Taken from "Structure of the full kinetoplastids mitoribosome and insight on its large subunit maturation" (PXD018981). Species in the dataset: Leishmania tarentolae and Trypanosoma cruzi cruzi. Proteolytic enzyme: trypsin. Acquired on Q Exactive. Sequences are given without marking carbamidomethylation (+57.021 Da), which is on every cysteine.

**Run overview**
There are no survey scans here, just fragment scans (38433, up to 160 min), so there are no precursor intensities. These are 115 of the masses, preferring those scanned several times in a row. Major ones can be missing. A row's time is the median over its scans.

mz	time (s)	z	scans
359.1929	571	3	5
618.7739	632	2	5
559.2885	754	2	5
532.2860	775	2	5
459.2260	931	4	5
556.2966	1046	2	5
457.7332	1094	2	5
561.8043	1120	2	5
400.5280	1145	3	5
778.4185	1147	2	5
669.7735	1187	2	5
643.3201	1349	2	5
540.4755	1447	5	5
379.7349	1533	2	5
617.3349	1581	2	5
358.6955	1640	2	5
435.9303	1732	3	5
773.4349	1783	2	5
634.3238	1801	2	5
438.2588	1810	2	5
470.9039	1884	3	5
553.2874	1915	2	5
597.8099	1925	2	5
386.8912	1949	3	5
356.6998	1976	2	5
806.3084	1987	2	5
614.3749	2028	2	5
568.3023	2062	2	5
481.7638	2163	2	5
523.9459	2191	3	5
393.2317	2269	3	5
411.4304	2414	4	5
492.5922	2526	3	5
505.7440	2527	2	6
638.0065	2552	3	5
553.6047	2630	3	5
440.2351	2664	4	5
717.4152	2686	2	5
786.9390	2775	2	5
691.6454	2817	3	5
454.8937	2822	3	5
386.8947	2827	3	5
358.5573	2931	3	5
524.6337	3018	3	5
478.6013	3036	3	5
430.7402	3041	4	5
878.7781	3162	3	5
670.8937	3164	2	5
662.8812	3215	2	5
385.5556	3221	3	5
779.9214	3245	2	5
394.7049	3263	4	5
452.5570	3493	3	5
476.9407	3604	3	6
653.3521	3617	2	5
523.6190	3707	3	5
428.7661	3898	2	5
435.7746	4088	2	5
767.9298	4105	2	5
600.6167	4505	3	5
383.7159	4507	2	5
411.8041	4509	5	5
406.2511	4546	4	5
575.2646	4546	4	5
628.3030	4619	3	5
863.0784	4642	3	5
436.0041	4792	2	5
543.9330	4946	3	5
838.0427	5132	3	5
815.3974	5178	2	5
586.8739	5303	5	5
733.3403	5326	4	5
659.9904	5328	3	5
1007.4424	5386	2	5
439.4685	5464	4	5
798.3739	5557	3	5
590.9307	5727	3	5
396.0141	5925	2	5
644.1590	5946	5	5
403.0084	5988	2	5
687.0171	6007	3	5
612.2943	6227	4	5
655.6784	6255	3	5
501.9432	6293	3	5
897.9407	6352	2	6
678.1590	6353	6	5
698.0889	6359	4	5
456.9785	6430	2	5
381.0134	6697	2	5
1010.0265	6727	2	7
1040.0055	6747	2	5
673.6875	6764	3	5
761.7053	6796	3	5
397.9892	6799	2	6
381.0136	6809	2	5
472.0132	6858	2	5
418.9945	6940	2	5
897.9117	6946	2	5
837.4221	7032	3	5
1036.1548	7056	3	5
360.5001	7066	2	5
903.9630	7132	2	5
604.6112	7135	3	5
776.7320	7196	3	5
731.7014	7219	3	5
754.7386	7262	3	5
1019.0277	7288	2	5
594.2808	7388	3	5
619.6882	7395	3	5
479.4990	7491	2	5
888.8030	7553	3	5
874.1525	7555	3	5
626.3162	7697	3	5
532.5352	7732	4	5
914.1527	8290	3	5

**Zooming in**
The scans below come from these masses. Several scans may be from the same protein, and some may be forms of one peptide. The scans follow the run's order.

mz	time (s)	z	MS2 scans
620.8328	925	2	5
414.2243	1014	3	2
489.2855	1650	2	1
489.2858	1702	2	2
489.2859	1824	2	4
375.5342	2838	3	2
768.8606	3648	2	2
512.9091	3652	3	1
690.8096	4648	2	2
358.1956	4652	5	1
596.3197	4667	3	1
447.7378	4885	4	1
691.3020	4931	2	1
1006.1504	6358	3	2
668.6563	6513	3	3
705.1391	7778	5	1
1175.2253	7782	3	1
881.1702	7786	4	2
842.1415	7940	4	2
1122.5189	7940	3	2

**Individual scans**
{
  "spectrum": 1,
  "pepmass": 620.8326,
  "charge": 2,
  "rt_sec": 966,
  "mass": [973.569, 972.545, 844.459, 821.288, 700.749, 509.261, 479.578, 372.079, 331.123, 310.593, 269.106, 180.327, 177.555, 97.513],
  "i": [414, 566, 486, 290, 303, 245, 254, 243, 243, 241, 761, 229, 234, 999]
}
Peak assignments:
- y7, 844.459
- y8 +K, 972.545
- b2 +MH, 269.106
Possible peptides:
#1 MHKDINKAQR | low
From: Uncharacterized protein (C3747_276g19, A0A2V2VEA0, Trypanosoma cruzi), if the peptide is right

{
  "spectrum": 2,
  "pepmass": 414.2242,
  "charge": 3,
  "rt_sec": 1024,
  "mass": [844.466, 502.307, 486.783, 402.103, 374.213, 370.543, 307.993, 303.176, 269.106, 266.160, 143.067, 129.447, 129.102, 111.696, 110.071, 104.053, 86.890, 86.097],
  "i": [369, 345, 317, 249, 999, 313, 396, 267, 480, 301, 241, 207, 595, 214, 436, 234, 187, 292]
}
Peak assignments:
- y2 +QR, 303.176
- y3 +A, 374.213
- y4 +K, 502.307
- y7 +DIN, 844.466
- y8 2+ +K, 486.783
- y9 3+ +H, 370.543
- b2 +MH, 269.106
- HK internal, 266.160
- Imm-L/I, 86.097
- Imm-M, 104.053
- Imm-H, 110.071
Possible peptides:
#1 MHKDINKAQR | high
From: Uncharacterized protein (C3747_276g19, A0A2V2VEA0, Trypanosoma cruzi)

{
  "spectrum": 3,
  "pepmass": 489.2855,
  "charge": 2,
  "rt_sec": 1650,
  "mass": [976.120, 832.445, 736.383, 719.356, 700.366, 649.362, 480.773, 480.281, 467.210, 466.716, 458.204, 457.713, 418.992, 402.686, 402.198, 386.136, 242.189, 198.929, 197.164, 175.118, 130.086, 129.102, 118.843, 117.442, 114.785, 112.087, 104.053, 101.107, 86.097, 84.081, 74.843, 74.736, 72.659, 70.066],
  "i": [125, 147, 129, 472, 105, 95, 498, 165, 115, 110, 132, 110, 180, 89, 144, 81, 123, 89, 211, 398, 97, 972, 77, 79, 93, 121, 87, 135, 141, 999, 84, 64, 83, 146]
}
Peak assignments:
- y1 +R, 175.118
- y5, 649.362
- y6 +S, 736.383
- b2 +KL, 242.189
- y6-NH3, 719.356
- y7-NH3, 832.445
- a1, 101.107
- precursor-H2O 2+, 480.281
- precursor-NH3 2+, 480.773
- Imm-K-NH3, 84.081
- Imm-L/I, 86.097
- Imm-R-NH3, 112.087
Possible peptides:
#1 KLSGNRFR | medium
From: Uncharacterized protein (C3747_276g19, A0A2V2VEA0, Trypanosoma cruzi), if the peptide is right

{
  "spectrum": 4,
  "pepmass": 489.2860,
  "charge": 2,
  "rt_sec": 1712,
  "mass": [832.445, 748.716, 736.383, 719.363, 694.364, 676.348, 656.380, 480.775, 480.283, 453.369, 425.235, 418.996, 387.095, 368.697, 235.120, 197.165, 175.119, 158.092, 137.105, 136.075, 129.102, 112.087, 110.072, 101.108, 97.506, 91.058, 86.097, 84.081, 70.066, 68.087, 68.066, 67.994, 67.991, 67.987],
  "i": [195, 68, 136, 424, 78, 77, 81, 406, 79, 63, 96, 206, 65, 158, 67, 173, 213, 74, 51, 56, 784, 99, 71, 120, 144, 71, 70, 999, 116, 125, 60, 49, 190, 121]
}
Peak assignments:
- y1 +R, 175.119
- y6, 736.383
- y6 2+, 368.697
- y7 2+ +L, 425.235
- b6, 656.380
- y1-NH3, 158.092
- y6-NH3, 719.363
- y7-NH3, 832.445
- a1, 101.108
- precursor-H2O 2+, 480.283
- precursor-NH3 2+, 480.775
- Imm-K-NH3, 84.081
- Imm-L/I, 86.097
- Imm-R-NH3, 112.087
Possible peptides:
#1 KLSGNRFR | fairly high
From: Uncharacterized protein (C3747_276g19, A0A2V2VEA0, Trypanosoma cruzi)

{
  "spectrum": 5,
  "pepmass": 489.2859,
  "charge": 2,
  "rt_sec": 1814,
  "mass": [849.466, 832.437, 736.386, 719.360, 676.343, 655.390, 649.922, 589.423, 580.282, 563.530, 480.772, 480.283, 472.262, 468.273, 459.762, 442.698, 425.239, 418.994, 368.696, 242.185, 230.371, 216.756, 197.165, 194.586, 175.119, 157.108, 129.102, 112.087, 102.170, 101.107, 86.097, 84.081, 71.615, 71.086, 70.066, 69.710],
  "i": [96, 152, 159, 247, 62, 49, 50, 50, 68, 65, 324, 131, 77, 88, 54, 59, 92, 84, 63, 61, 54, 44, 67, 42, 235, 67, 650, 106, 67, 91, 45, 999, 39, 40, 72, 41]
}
The same precursor as scan 4, but 2 min later. The peaks in common include that scan's y1, y6, y6 2+ and y7 2+.
Peak assignments:
- y1 +R, 175.119
- y6, 736.386
- y6 2+, 368.696
- y7 +L, 849.466
- y7 2+, 425.239
- b2 +KL, 242.185
- y1-H2O, 157.108
- y6-NH3, 719.360
- y7-NH3, 832.437
- a1, 101.107
- precursor-H2O 2+, 480.283
- precursor-NH3 2+, 480.772
- Imm-K-NH3, 84.081
- Imm-L/I, 86.097
- Imm-R-NH3, 112.087
Possible peptides:
#1 KLSGNRFR | low
From: Uncharacterized protein (C3747_276g19, A0A2V2VEA0, Trypanosoma cruzi), if the peptide is right

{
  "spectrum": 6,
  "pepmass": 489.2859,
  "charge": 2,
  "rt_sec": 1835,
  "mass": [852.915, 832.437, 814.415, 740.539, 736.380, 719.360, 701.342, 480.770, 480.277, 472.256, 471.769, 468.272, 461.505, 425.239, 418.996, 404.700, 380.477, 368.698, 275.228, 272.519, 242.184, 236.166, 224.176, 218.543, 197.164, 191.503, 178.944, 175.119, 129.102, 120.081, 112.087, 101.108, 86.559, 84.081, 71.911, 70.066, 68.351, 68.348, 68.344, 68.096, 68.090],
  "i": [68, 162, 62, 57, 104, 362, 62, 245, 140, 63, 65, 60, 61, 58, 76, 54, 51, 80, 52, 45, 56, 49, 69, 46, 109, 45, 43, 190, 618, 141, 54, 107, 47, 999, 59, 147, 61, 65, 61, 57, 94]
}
Peak assignments:
- y1 +R, 175.119
- y6, 736.380
- y6 2+, 368.698
- y7 2+ +L, 425.239
- b2 +KL, 242.184
- y6-NH3, 719.360
- y7-NH3, 832.437
- b2-H2O, 224.176
- a1, 101.108
- precursor-H2O 2+, 480.277
- precursor-NH3 2+, 480.770
- Imm-K-NH3, 84.081
- Imm-R-NH3, 112.087
- Imm-F, 120.081
Possible peptides:
#1 KLSGNRFR | low
From: Uncharacterized protein (C3747_276g19, A0A2V2VEA0, Trypanosoma cruzi), if the peptide is right

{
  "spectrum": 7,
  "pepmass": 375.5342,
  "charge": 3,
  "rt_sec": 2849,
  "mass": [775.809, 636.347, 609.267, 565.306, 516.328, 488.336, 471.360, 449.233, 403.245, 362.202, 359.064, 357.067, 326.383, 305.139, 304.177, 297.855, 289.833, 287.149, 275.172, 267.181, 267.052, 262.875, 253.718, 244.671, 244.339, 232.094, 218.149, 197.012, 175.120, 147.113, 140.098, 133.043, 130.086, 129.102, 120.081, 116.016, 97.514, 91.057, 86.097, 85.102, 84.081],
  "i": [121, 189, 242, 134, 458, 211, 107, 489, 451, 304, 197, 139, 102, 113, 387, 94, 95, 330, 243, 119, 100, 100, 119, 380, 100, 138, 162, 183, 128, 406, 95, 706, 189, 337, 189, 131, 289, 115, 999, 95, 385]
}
Peak assignments:
- y1 +K, 147.113
- y2 +A, 218.149
- y3 +G, 275.172
- y4 +S, 362.202
- y5 +S, 449.233
- y6 +C, 609.267
- y6 2+, 305.139
- b2 +FR, 304.177
- b3 +V, 403.245
- b4 +L, 516.328
- y1-H2O, 129.102
- y1-NH3, 130.086
- b2-NH3, 287.149
- a4, 488.336
- SSG internal, 232.094
- Imm-K-NH3, 84.081
- Imm-L/I, 86.097
- Imm-F, 120.081
- Imm-C(cam), 133.043
Possible peptides:
#1 FRVLCSSGAK | high
From: Uncharacterized protein (C3747_276g19, A0A2V2VEA0, Trypanosoma cruzi)

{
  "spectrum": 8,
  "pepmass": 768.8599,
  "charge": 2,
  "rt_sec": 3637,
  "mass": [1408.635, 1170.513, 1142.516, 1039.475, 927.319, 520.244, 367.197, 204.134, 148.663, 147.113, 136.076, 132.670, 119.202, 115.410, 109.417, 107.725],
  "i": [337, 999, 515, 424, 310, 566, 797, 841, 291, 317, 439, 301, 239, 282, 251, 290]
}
Peak assignments:
- y1 +K, 147.113
- y2 +G, 204.134
- y3 +Y, 367.197
- b9, 1039.475
- b9 2+, 520.244
- b10 +M, 1170.513
- Imm-Y, 136.076
Possible peptides:
#1 RDIPNEENAMYGK | fairly high
From: Uncharacterized protein (C3747_276g19, A0A2V2VEA0, Trypanosoma cruzi)

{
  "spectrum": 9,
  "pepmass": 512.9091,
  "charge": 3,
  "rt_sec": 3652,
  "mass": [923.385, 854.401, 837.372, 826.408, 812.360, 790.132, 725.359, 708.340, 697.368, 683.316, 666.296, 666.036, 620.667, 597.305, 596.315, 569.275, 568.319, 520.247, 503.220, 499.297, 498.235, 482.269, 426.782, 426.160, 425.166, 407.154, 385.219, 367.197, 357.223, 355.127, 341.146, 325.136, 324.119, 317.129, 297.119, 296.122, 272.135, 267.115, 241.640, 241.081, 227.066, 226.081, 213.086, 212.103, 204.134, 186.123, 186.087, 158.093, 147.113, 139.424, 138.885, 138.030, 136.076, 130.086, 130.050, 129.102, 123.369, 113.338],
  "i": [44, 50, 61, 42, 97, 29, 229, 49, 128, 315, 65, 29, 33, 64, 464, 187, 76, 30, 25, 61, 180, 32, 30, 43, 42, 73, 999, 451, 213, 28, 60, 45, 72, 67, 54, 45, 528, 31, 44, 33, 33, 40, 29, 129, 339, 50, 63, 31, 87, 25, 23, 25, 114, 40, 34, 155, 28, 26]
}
The same neutral mass as scan 8, in a different charge state and at about the same time. The peaks in common include scan 8's b9 2+, y1, y2 and y3.
Peak assignments:
- y1 +K, 147.113
- y2 +G, 204.134
- y3 +Y, 367.197
- y4 +M, 498.235
- y5 +A, 569.275
- y6 +N, 683.316
- y7 +E, 812.360
- b2 +RD, 272.135
- b3 +I, 385.219
- b4 +P, 482.269
- b4 2+, 241.640
- b5 +N, 596.315
- b6 +E, 725.359
- b7 +E, 854.401
- b9 2+ +NA, 520.247
- y1-H2O, 129.102
- y1-NH3, 130.086
- y2-H2O, 186.123
- y6-NH3, 666.296
- y8-H2O, 923.385
- b7-NH3, 837.372
- a3, 357.223
- a5, 568.319
- a6, 697.368
- a7, 826.408
- NA-CO internal, 158.093
- NA internal, 186.087
- PN internal, 212.103
- NAM internal, 317.129
- PNE internal, 341.146
- Imm-Y, 136.076
Possible peptides:
#1 RDIPNEENAMYGK | high
From: Uncharacterized protein (C3747_276g19, A0A2V2VEA0, Trypanosoma cruzi)

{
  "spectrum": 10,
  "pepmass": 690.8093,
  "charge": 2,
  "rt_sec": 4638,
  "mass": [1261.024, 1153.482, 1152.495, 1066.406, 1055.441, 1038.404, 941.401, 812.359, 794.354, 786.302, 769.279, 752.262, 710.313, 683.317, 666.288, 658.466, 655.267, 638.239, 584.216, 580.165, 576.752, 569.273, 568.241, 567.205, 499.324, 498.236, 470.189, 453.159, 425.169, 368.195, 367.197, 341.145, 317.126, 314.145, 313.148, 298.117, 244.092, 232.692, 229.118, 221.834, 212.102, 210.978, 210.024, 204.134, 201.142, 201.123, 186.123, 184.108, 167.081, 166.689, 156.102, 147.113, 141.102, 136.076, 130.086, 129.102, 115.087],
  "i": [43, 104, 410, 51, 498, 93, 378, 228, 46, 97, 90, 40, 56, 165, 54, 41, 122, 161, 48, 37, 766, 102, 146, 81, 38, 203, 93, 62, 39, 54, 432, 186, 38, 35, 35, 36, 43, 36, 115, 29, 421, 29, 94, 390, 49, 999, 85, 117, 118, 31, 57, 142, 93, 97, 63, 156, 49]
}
Compared with scan 8, the neutral mass is about 156.10 Da lighter. Recurring here: that scan's y1, y2 and y3.
Peak assignments:
- y1 +K, 147.113
- y2 +G, 204.134
- y3 +Y, 367.197
- y4 +M, 498.236
- y5 +A, 569.273
- y6 +N, 683.317
- y7 +E, 812.359
- y8 +E, 941.401
- y9 +N, 1055.441
- y10 +P, 1152.495
- y10 2+, 576.752
- b2 +DI, 229.118
- y1-H2O, 129.102
- y1-NH3, 130.086
- y2-H2O, 186.123
- y6-NH3, 666.288
- y7-H2O, 794.354
- y10-NH3 2+, 568.241
- a2, 201.123
- PN-CO internal, 184.108
- PN internal, 212.102
- NE internal, 244.092
- NAM internal, 317.126
- PNE internal, 341.145
- PNEE internal, 470.189
- PNEENA internal, 655.267
- Imm-Y, 136.076
Possible peptides:
#1 DIPNEENAMYGK | high
From: Uncharacterized protein (C3747_276g19, A0A2V2VEA0, Trypanosoma cruzi)

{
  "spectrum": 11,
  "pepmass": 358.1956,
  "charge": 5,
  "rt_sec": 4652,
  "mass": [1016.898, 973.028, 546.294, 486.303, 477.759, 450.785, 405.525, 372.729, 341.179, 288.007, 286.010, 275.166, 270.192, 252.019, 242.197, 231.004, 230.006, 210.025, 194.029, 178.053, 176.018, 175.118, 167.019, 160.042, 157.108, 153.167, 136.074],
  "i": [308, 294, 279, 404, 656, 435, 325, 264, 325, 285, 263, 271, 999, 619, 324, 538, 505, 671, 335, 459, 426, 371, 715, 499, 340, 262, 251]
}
Peak assignments:
- y1 +R, 175.118
- y4 2+ +FAR, 275.166
- y7 2+ +YEL, 477.759
- y8 2+ +H, 546.294
- b2 +RL, 270.192
- y1-H2O, 157.108
- a2, 242.197
- Imm-Y, 136.074
Possible peptides:
#1 RLPNNTHYELFARR | fairly high
From: Uncharacterized protein (C3747_276g19, A0A2V2VEA0, Trypanosoma cruzi)

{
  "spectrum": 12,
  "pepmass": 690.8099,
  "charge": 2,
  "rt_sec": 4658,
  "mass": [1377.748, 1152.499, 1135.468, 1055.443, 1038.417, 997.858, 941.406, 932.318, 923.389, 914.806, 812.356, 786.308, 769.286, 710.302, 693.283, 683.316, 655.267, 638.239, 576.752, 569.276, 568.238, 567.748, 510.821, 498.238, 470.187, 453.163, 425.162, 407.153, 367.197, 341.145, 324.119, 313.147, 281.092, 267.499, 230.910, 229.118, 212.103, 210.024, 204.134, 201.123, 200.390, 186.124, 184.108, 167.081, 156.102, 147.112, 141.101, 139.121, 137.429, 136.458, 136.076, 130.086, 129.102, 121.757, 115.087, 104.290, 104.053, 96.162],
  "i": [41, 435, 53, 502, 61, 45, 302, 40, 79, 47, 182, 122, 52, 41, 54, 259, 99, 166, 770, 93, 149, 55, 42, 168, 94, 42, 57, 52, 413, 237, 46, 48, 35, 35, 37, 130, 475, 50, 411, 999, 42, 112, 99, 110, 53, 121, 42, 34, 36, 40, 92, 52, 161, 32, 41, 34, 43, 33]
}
Same precursor as scan 10 and at about the same time. Recurring here: scan 10's y3, y4, y5, y6, y8, y9, y10 and y10 2+.
Peak assignments:
- y1 +K, 147.112
- y2 +G, 204.134
- y3 +Y, 367.197
- y4 +M, 498.238
- y5 +A, 569.276
- y6 +N, 683.316
- y8 +EE, 941.406
- y9 +N, 1055.443
- y10 +P, 1152.499
- y10 2+, 576.752
- b2 +DI, 229.118
- y1-H2O, 129.102
- y1-NH3, 130.086
- y2-H2O, 186.124
- y8-H2O, 923.389
- y9-NH3, 1038.417
- y10-NH3, 1135.468
- y10-H2O 2+, 567.748
- y10-NH3 2+, 568.238
- a2, 201.123
- PN-CO internal, 184.108
- PN internal, 212.103
- PNE internal, 341.145
- PNEE internal, 470.187
- PNEENA internal, 655.267
- Imm-M, 104.053
- Imm-Y, 136.076
Possible peptides:
#1 DIPNEENAMYGK | high
From: Uncharacterized protein (C3747_276g19, A0A2V2VEA0, Trypanosoma cruzi)

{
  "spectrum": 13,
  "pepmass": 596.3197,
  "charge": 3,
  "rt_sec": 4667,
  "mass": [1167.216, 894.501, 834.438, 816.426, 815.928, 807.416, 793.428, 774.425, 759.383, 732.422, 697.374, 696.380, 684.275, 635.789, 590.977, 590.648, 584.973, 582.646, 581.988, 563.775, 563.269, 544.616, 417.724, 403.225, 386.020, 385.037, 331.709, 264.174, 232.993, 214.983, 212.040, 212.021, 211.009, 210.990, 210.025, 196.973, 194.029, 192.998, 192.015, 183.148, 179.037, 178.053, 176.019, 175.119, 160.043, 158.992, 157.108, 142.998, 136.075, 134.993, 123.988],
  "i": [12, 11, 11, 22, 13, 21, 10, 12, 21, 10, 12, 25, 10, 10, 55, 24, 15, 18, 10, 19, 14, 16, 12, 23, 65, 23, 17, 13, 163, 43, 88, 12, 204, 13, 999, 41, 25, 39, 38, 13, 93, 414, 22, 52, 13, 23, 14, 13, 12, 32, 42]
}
Peak assignments:
- y1 +R, 175.119
- y5 2+, 331.709
- y12 2+, 759.383
- y13 2+ +L, 815.928
- b6, 696.380
- y1-H2O, 157.108
- y6-NH3, 774.425
- y13-NH3 2+, 807.416
- precursor-NH3 3+, 590.648
- Imm-Y, 136.075
- y13 2+ 13C, 816.426
Possible peptides:
#1 RLPNNTHYELFARR | fairly high
From: Uncharacterized protein (C3747_276g19, A0A2V2VEA0, Trypanosoma cruzi)

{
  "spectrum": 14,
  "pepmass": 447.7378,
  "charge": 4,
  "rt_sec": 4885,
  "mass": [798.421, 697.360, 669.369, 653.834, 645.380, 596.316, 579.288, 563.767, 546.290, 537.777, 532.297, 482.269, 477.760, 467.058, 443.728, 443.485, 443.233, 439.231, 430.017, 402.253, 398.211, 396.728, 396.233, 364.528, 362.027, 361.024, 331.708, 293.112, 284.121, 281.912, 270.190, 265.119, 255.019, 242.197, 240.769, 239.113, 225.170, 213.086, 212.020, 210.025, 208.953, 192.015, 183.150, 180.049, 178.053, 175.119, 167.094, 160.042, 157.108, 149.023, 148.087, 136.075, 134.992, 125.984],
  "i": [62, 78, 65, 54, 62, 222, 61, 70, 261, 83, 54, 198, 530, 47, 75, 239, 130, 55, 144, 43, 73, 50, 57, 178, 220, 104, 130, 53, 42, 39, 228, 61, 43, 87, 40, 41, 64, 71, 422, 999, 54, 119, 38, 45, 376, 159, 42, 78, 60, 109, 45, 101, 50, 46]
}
Compared with scan 11, the neutral mass is about 0.98 Da heavier. Recurring here: that scan's b2, y1, y7 2+ and y8 2+.
Peak assignments:
- y1 +R, 175.119
- y3 +AR, 402.253
- y5 2+ +LF, 331.708
- y6 2+ +E, 396.233
- y7 2+ +Y, 477.760
- y8 2+ +H, 546.290
- y8 3+, 364.528
- y9 3+ +T, 398.211
- y10 2+ +N, 653.834
- b2 +RL, 270.190
- b4 +PN[Deamidated], 482.269
- b5 +N, 596.316
- b6 +T, 697.360
- b9 2+ +HYE, 563.767
- y1-H2O, 157.108
- y4-NH3, 532.297
- y5-NH3, 645.380
- y8-NH3 2+, 537.777
- b5-NH3, 579.288
- a2, 242.197
- a6, 669.369
- precursor-H2O 4+, 443.233
- precursor-NH3 4+, 443.485
- PN[Deamidated] internal, 213.086
- TH internal, 239.113
- YE-CO internal, 265.119
- YE internal, 293.112
- Imm-Y, 136.075
Possible peptides:
#1 RLPN[Deamidated]NTHYELFARR | fairly high
From: Uncharacterized protein (C3747_276g19, A0A2V2VEA0, Trypanosoma cruzi)

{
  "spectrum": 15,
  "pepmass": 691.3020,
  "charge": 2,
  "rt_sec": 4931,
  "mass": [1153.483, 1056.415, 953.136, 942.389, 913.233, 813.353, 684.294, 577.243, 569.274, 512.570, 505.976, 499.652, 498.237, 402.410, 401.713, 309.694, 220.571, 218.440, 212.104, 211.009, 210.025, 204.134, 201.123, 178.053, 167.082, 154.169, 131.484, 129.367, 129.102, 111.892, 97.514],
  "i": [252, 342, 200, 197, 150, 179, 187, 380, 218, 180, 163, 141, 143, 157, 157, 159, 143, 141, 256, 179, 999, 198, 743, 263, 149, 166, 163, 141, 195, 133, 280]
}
Against scan 12, the neutral mass is about 0.98 Da heavier. Recurring here: that scan's y2, y4 and y5. Moved by the same mass, divided by the ion's charge: that scan's y6 to 684.294, y8 to 942.389, y9 to 1056.415, y10 to 1153.483, y10 2+ to 577.243.
Peak assignments:
- y2 +GK, 204.134
- y4 +MY, 498.237
- y5 +A, 569.274
- y6 +N[Deamidated], 684.294
- y7 +E, 813.353
- y8 +E, 942.389
- y9 +N, 1056.415
- y10 +P, 1153.483
- y10 2+, 577.243
- y1-H2O, 129.102
- a2, 201.123
Possible peptides:
#1 DIPNEEN[Deamidated]AMYGK | high
From: Uncharacterized protein (C3747_276g19, A0A2V2VEA0, Trypanosoma cruzi)

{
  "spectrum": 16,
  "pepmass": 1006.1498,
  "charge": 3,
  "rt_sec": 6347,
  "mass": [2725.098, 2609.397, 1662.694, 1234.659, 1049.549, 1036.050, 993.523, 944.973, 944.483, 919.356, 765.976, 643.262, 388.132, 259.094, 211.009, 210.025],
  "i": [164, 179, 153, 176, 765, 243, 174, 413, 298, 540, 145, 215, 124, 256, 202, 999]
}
Peak assignments:
- y8, 919.356
- b11, 1234.659
- b17 2+, 944.483
- b19 2+ +PI, 1049.549
- y2-H2O, 259.094
- y3-H2O, 388.132
- PDATEE internal, 643.262
Possible peptides:
#1 FRVLCSSGAKKPPSGWEPIPDATEEEE | low
From: Uncharacterized protein (C3747_276g19, A0A2V2VEA0, Trypanosoma cruzi), if the peptide is right

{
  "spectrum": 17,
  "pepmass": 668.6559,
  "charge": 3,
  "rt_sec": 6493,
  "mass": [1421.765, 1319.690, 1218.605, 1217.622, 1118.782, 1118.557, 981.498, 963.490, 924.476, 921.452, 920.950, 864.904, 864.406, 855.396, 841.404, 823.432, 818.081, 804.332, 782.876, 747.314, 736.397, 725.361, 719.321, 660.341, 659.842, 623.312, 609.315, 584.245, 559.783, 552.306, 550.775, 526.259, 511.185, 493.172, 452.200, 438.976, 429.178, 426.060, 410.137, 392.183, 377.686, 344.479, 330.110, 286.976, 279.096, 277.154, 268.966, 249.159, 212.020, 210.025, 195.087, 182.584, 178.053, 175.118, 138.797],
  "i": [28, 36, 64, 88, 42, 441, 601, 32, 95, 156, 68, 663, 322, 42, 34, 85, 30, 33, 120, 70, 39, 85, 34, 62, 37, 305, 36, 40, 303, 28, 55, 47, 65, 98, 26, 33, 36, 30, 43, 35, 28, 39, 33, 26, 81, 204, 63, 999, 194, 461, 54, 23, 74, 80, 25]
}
Peak assignments:
- y1 +R, 175.118
- y4 +STY, 526.259
- y5 +P, 623.312
- y6 +L, 736.397
- y7 +S, 823.432
- y8 +T, 924.476
- y9 +G, 981.498
- y10 +H, 1118.557
- y10 2+, 559.783
- y11 +V, 1217.622
- y11 2+, 609.315
- y12 2+ +T, 659.842
- y13 2+ +M, 725.361
- y14 2+ +D, 782.876
- y15 2+ +Y, 864.406
- y16 2+ +L, 920.950
- b2 +YL, 277.154
- y9-H2O, 963.490
- y10-H2O 2+, 550.775
- y15-H2O 2+, 855.396
- a2, 249.159
- HG internal, 195.087
- YD internal, 279.096
- LYD internal, 392.183
- YDM internal, 410.137
- YDMT internal, 511.185
- y15 2+ 13C, 864.904
Possible peptides:
#1 YLYDMTVHGTSLPSTYR | high
From: Uncharacterized protein (C3747_276g19, A0A2V2VEA0, Trypanosoma cruzi)

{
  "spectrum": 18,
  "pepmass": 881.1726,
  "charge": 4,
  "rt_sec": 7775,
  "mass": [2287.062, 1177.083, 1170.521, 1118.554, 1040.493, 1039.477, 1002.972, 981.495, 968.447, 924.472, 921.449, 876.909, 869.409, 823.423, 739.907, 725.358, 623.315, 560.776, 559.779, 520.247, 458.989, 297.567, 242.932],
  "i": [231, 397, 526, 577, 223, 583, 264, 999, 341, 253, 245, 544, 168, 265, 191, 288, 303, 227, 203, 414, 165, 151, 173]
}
Against scan 17, the neutral mass is about 1517.72 Da heavier. The peaks in common include scan 17's y5, y7, y8, y9, y10 and y10 2+.
Peak assignments:
- y5, 623.315
- y7 +SL, 823.423
- y8 +T, 924.472
- y9 +G, 981.495
- y10 +H, 1118.554
- y10 2+, 559.779
- b6, 725.358
- b8 +EN, 968.447
- b9 +A, 1039.477
- b9 2+, 520.247
- b10 +M, 1170.521
- precursor-NH3 4+, 876.909
Possible peptides:
#1 RDIPNEENAMYGKYLYDMTVHGTSLPSTYR | fairly high
From: Uncharacterized protein (C3747_276g19, A0A2V2VEA0, Trypanosoma cruzi)

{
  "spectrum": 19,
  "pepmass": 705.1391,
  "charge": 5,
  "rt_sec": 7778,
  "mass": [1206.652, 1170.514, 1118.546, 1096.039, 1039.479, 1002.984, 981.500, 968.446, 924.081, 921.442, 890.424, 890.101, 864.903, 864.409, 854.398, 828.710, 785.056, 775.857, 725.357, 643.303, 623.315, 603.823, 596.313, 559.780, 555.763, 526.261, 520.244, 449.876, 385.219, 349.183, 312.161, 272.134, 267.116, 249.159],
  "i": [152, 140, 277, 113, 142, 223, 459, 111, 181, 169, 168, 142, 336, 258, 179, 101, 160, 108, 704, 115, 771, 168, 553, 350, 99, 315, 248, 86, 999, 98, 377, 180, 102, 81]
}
Same neutral mass as scan 18, at another charge and at about the same time. The peaks in common include scan 18's b8, b9, b9 2+, b10, y5, y9, y10 and y10 2+.
Peak assignments:
- y4, 526.261
- y5 +P, 623.315
- y5 2+, 312.161
- y9, 981.500
- y10 +H, 1118.546
- y10 2+, 559.780
- y15 2+, 864.409
- y23 3+, 890.101
- b2 +RD, 272.134
- b3 +I, 385.219
- b5 +PN, 596.313
- b6 +E, 725.357
- b7 +E, 854.398
- b8 +N, 968.446
- b9 +A, 1039.479
- b9 2+, 520.244
- b10 +M, 1170.514
- y15 2+ 13C, 864.903
Possible peptides:
#1 RDIPNEENAMYGKYLYDMTVHGTSLPSTYR | fairly high
From: Uncharacterized protein (C3747_276g19, A0A2V2VEA0, Trypanosoma cruzi)

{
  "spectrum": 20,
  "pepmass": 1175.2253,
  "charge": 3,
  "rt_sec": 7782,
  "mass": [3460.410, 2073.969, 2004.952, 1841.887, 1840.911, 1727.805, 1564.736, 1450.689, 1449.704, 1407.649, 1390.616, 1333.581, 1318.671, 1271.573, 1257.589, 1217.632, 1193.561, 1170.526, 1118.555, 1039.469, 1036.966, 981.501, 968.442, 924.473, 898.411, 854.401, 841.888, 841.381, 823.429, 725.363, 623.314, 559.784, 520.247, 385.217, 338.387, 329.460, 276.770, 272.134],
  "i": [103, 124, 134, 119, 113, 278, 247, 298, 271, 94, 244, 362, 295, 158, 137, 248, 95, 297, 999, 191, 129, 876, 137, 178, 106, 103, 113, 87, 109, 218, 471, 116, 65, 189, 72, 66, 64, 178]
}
Peak assignments:
- y5, 623.314
- y7 +SL, 823.429
- y8 +T, 924.473
- y9 +G, 981.501
- y10 +H, 1118.555
- y10 2+, 559.784
- y11 +V, 1217.632
- y12 +T, 1318.671
- y13 +M, 1449.704
- y14 +D, 1564.736
- y15 +Y, 1727.805
- y16 +L, 1840.911
- b2 +RD, 272.134
- b3 +I, 385.217
- b6 +PNE, 725.363
- b7 +E, 854.401
- b8 +N, 968.442
- b9 +A, 1039.469
- b9 2+, 520.247
- b10 +M, 1170.526
- b11 +Y, 1333.581
- b12 +G, 1390.616
- b14 2+ +KY, 841.381
- b17 2+ +LYD, 1036.966
- b20-H2O 2+, 1193.561
- b14 2+ 13C, 841.888
Possible peptides:
#1 RDIPNEENAMYGKYLYDMTVHGTSLPSTYR selected as M+2 | high
From: Uncharacterized protein (C3747_276g19, A0A2V2VEA0, Trypanosoma cruzi)

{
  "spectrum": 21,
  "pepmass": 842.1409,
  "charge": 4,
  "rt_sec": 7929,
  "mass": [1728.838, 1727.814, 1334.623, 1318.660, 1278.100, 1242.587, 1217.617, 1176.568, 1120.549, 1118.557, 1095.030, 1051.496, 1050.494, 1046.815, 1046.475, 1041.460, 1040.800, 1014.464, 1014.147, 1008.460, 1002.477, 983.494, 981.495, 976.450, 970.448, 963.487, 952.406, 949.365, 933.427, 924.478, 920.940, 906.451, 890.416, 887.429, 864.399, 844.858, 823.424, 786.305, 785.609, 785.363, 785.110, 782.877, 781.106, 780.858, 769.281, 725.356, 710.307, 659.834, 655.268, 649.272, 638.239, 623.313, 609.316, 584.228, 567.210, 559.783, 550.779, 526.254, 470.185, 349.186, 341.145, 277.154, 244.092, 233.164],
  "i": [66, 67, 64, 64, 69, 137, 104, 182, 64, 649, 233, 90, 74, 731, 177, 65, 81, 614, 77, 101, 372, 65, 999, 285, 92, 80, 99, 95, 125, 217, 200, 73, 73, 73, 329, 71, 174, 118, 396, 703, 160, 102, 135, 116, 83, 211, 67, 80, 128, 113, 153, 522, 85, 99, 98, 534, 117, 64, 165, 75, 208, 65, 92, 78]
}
Compared with scan 19, this peptide measures about 156.12 Da lighter. Shared peaks include that scan's y4, y5, y9, y10, y10 2+ and y15 2+.
Peak assignments:
- y4, 526.254
- y5 +P, 623.313
- y7 +SL, 823.424
- y8 +T, 924.478
- y9 +G, 981.495
- y10 +H, 1118.557
- y10 2+, 559.783
- y11 +V, 1217.617
- y11 2+, 609.316
- y12 +T, 1318.660
- y12 2+, 659.834
- y13 2+ +M, 725.356
- y14 2+ +D, 782.877
- y15 +Y, 1727.814
- y15 2+, 864.399
- y16 2+ +L, 920.940
- y17 2+ +Y, 1002.477
- y19 2+ +GK, 1095.030
- y20 2+ +Y, 1176.568
- y23 2+ +NAM, 1334.623
- y26 3+ +NEE, 1014.147
- y27 3+ +P, 1046.475
- y27 4+, 785.110
- b26 3+, 976.450
- y8-H2O, 906.451
- y9-H2O, 963.487
- y10-H2O 2+, 550.779
- NE internal, 244.092
- YL internal, 277.154
- PNE internal, 341.145
- YGK internal, 349.186
- PNEE internal, 470.185
- PNEEN internal, 584.228
- PNEENA internal, 655.268
Possible peptides:
#1 DIPNEENAMYGKYLYDMTVHGTSLPSTYR | high
From: Uncharacterized protein (C3747_276g19, A0A2V2VEA0, Trypanosoma cruzi)

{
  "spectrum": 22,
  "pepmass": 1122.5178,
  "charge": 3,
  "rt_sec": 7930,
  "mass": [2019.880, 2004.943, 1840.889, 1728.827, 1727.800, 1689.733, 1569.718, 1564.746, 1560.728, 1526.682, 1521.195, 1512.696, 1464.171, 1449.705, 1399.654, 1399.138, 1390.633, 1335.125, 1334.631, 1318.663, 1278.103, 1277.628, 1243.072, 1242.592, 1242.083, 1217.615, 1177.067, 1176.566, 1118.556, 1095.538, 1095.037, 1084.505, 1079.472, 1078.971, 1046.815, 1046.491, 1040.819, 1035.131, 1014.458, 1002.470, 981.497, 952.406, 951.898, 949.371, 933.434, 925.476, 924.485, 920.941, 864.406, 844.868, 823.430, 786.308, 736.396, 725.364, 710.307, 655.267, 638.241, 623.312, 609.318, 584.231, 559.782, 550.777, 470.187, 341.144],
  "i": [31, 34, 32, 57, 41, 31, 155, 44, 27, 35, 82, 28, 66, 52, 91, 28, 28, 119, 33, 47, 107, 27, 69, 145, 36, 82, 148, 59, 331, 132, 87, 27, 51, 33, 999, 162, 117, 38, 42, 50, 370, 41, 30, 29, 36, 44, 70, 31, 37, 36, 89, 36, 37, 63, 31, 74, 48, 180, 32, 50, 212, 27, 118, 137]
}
Same neutral mass as scan 21, at another charge and at about the same time. Shared peaks include scan 21's y13 2+, y15, y15 2+, y16 2+, y17 2+, y19 2+, y20 2+ and y23 2+.
Peak assignments:
- y5, 623.312
- y6 +L, 736.396
- y7 +S, 823.430
- y8 +T, 924.485
- y9 +G, 981.497
- y10 +H, 1118.556
- y10 2+, 559.782
- y11 +V, 1217.615
- y11 2+, 609.318
- y12 +T, 1318.663
- y13 +M, 1449.705
- y13 2+, 725.364
- y14 +D, 1564.746
- y15 +Y, 1727.800
- y15 2+, 864.406
- y16 +L, 1840.889
- y16 2+, 920.941
- y17 2+ +Y, 1002.470
- y19 2+ +GK, 1095.037
- y20 2+ +Y, 1176.566
- y21 2+ +M, 1242.083
- y22 2+ +A, 1277.628
- y23 2+ +N, 1334.631
- y24 2+ +E, 1399.138
- b26 2+, 1464.171
- y10-H2O 2+, 550.777
- y24-NH3 2+, 1390.633
- y27-NH3 2+, 1560.728
- PNE internal, 341.144
- PNEE internal, 470.187
- PNEEN internal, 584.231
- PNEENA internal, 655.267
- y19 2+ 13C, 1095.538
- y20 2+ 13C, 1177.067
Possible peptides:
#1 DIPNEENAMYGKYLYDMTVHGTSLPSTYR | high
From: Uncharacterized protein (C3747_276g19, A0A2V2VEA0, Trypanosoma cruzi)

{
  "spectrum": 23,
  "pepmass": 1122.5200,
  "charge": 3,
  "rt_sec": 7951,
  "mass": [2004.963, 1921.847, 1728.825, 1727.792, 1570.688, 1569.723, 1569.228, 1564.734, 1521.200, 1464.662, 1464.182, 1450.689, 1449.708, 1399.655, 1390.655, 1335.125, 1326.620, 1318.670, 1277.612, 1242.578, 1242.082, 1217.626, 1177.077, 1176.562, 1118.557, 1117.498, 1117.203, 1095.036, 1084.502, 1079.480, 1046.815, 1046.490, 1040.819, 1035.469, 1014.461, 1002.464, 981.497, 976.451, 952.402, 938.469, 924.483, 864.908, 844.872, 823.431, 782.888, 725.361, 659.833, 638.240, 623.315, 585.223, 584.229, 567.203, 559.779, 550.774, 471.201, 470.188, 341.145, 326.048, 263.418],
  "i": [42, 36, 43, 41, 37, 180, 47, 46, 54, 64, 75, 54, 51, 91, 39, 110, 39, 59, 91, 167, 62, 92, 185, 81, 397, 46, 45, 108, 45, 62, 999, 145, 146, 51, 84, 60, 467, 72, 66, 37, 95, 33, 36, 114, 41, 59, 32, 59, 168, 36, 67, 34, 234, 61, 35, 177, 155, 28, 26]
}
The same neutral mass as scan 21, at another charge and at about the same time. The peaks in common include scan 21's y12, y12 2+, y13 2+, y14 2+, y15, y17 2+, y19 2+ and y20 2+.
Peak assignments:
- y5, 623.315
- y7 +SL, 823.431
- y8 +T, 924.483
- y9 +G, 981.497
- y10 +H, 1118.557
- y10 2+, 559.779
- y11 +V, 1217.626
- y12 +T, 1318.670
- y12 2+, 659.833
- y13 +M, 1449.708
- y13 2+, 725.361
- y14 +D, 1564.734
- y14 2+, 782.888
- y15 +Y, 1727.792
- y17 2+ +YL, 1002.464
- y19 2+ +GK, 1095.036
- y20 2+ +Y, 1176.562
- y21 2+ +M, 1242.082
- y22 2+ +A, 1277.612
- y27 2+, 1569.228
- b26 2+, 1464.182
- y10-H2O 2+, 550.774
- y24-NH3 2+, 1390.655
- PNE internal, 341.145
- PNEE internal, 470.188
- PNEEN internal, 584.229
- y21 2+ 13C, 1242.578
Possible peptides:
#1 DIPNEENAMYGKYLYDMTVHGTSLPSTYR | high
From: Uncharacterized protein (C3747_276g19, A0A2V2VEA0, Trypanosoma cruzi)

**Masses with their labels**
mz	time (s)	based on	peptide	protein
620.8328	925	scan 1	MHKDINKAQR (uncertain)	Uncharacterized protein (A0A2V2VEA0), if the peptide is right
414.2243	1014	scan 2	MHKDINKAQR	Uncharacterized protein (A0A2V2VEA0)
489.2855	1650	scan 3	KLSGNRFR (uncertain)	Uncharacterized protein (A0A2V2VEA0), if the peptide is right
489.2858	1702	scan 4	KLSGNRFR	Uncharacterized protein (A0A2V2VEA0)
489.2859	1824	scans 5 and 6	KLSGNRFR (uncertain)	Uncharacterized protein (A0A2V2VEA0), if the peptide is right
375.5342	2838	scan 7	FRVLCSSGAK	Uncharacterized protein (A0A2V2VEA0)
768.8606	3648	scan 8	RDIPNEENAMYGK	Uncharacterized protein (A0A2V2VEA0)
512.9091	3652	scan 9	RDIPNEENAMYGK	Uncharacterized protein (A0A2V2VEA0)
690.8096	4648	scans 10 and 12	DIPNEENAMYGK	Uncharacterized protein (A0A2V2VEA0)
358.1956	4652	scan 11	RLPNNTHYELFARR	Uncharacterized protein (A0A2V2VEA0)
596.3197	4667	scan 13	RLPNNTHYELFARR	Uncharacterized protein (A0A2V2VEA0)
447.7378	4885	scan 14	RLPN[Deamidated]NTHYELFARR	Uncharacterized protein (A0A2V2VEA0)
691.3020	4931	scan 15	DIPNEEN[Deamidated]AMYGK	Uncharacterized protein (A0A2V2VEA0)
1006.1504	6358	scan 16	FRVLCSSGAKKPPSGWEPIPDATEEEE (uncertain)	Uncharacterized protein (A0A2V2VEA0), if the peptide is right
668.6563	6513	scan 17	YLYDMTVHGTSLPSTYR	Uncharacterized protein (A0A2V2VEA0)
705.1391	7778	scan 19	RDIPNEENAMYGKYLYDMTVHGTSLPSTYR	Uncharacterized protein (A0A2V2VEA0)
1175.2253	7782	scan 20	RDIPNEENAMYGKYLYDMTVHGTSLPSTYR selected as M+2	Uncharacterized protein (A0A2V2VEA0)
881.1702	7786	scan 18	RDIPNEENAMYGKYLYDMTVHGTSLPSTYR	Uncharacterized protein (A0A2V2VEA0)
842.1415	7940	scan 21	DIPNEENAMYGKYLYDMTVHGTSLPSTYR	Uncharacterized protein (A0A2V2VEA0)
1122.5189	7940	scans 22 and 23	DIPNEENAMYGKYLYDMTVHGTSLPSTYR	Uncharacterized protein (A0A2V2VEA0)

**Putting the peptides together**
- Scans 2, 4, 7, 8, 9, 10, 11, 12, 13, 14, 15, 17, 18, 19, 20, 21, 22 and 23: 9 peptides of Uncharacterized protein (C3747_276g19, A0A2V2VEA0, Trypanosoma cruzi). These scans cover residues 92-144 and 148-163 of its 180 residues. Scans 1, 3, 5, 6 and 16 may belong here too.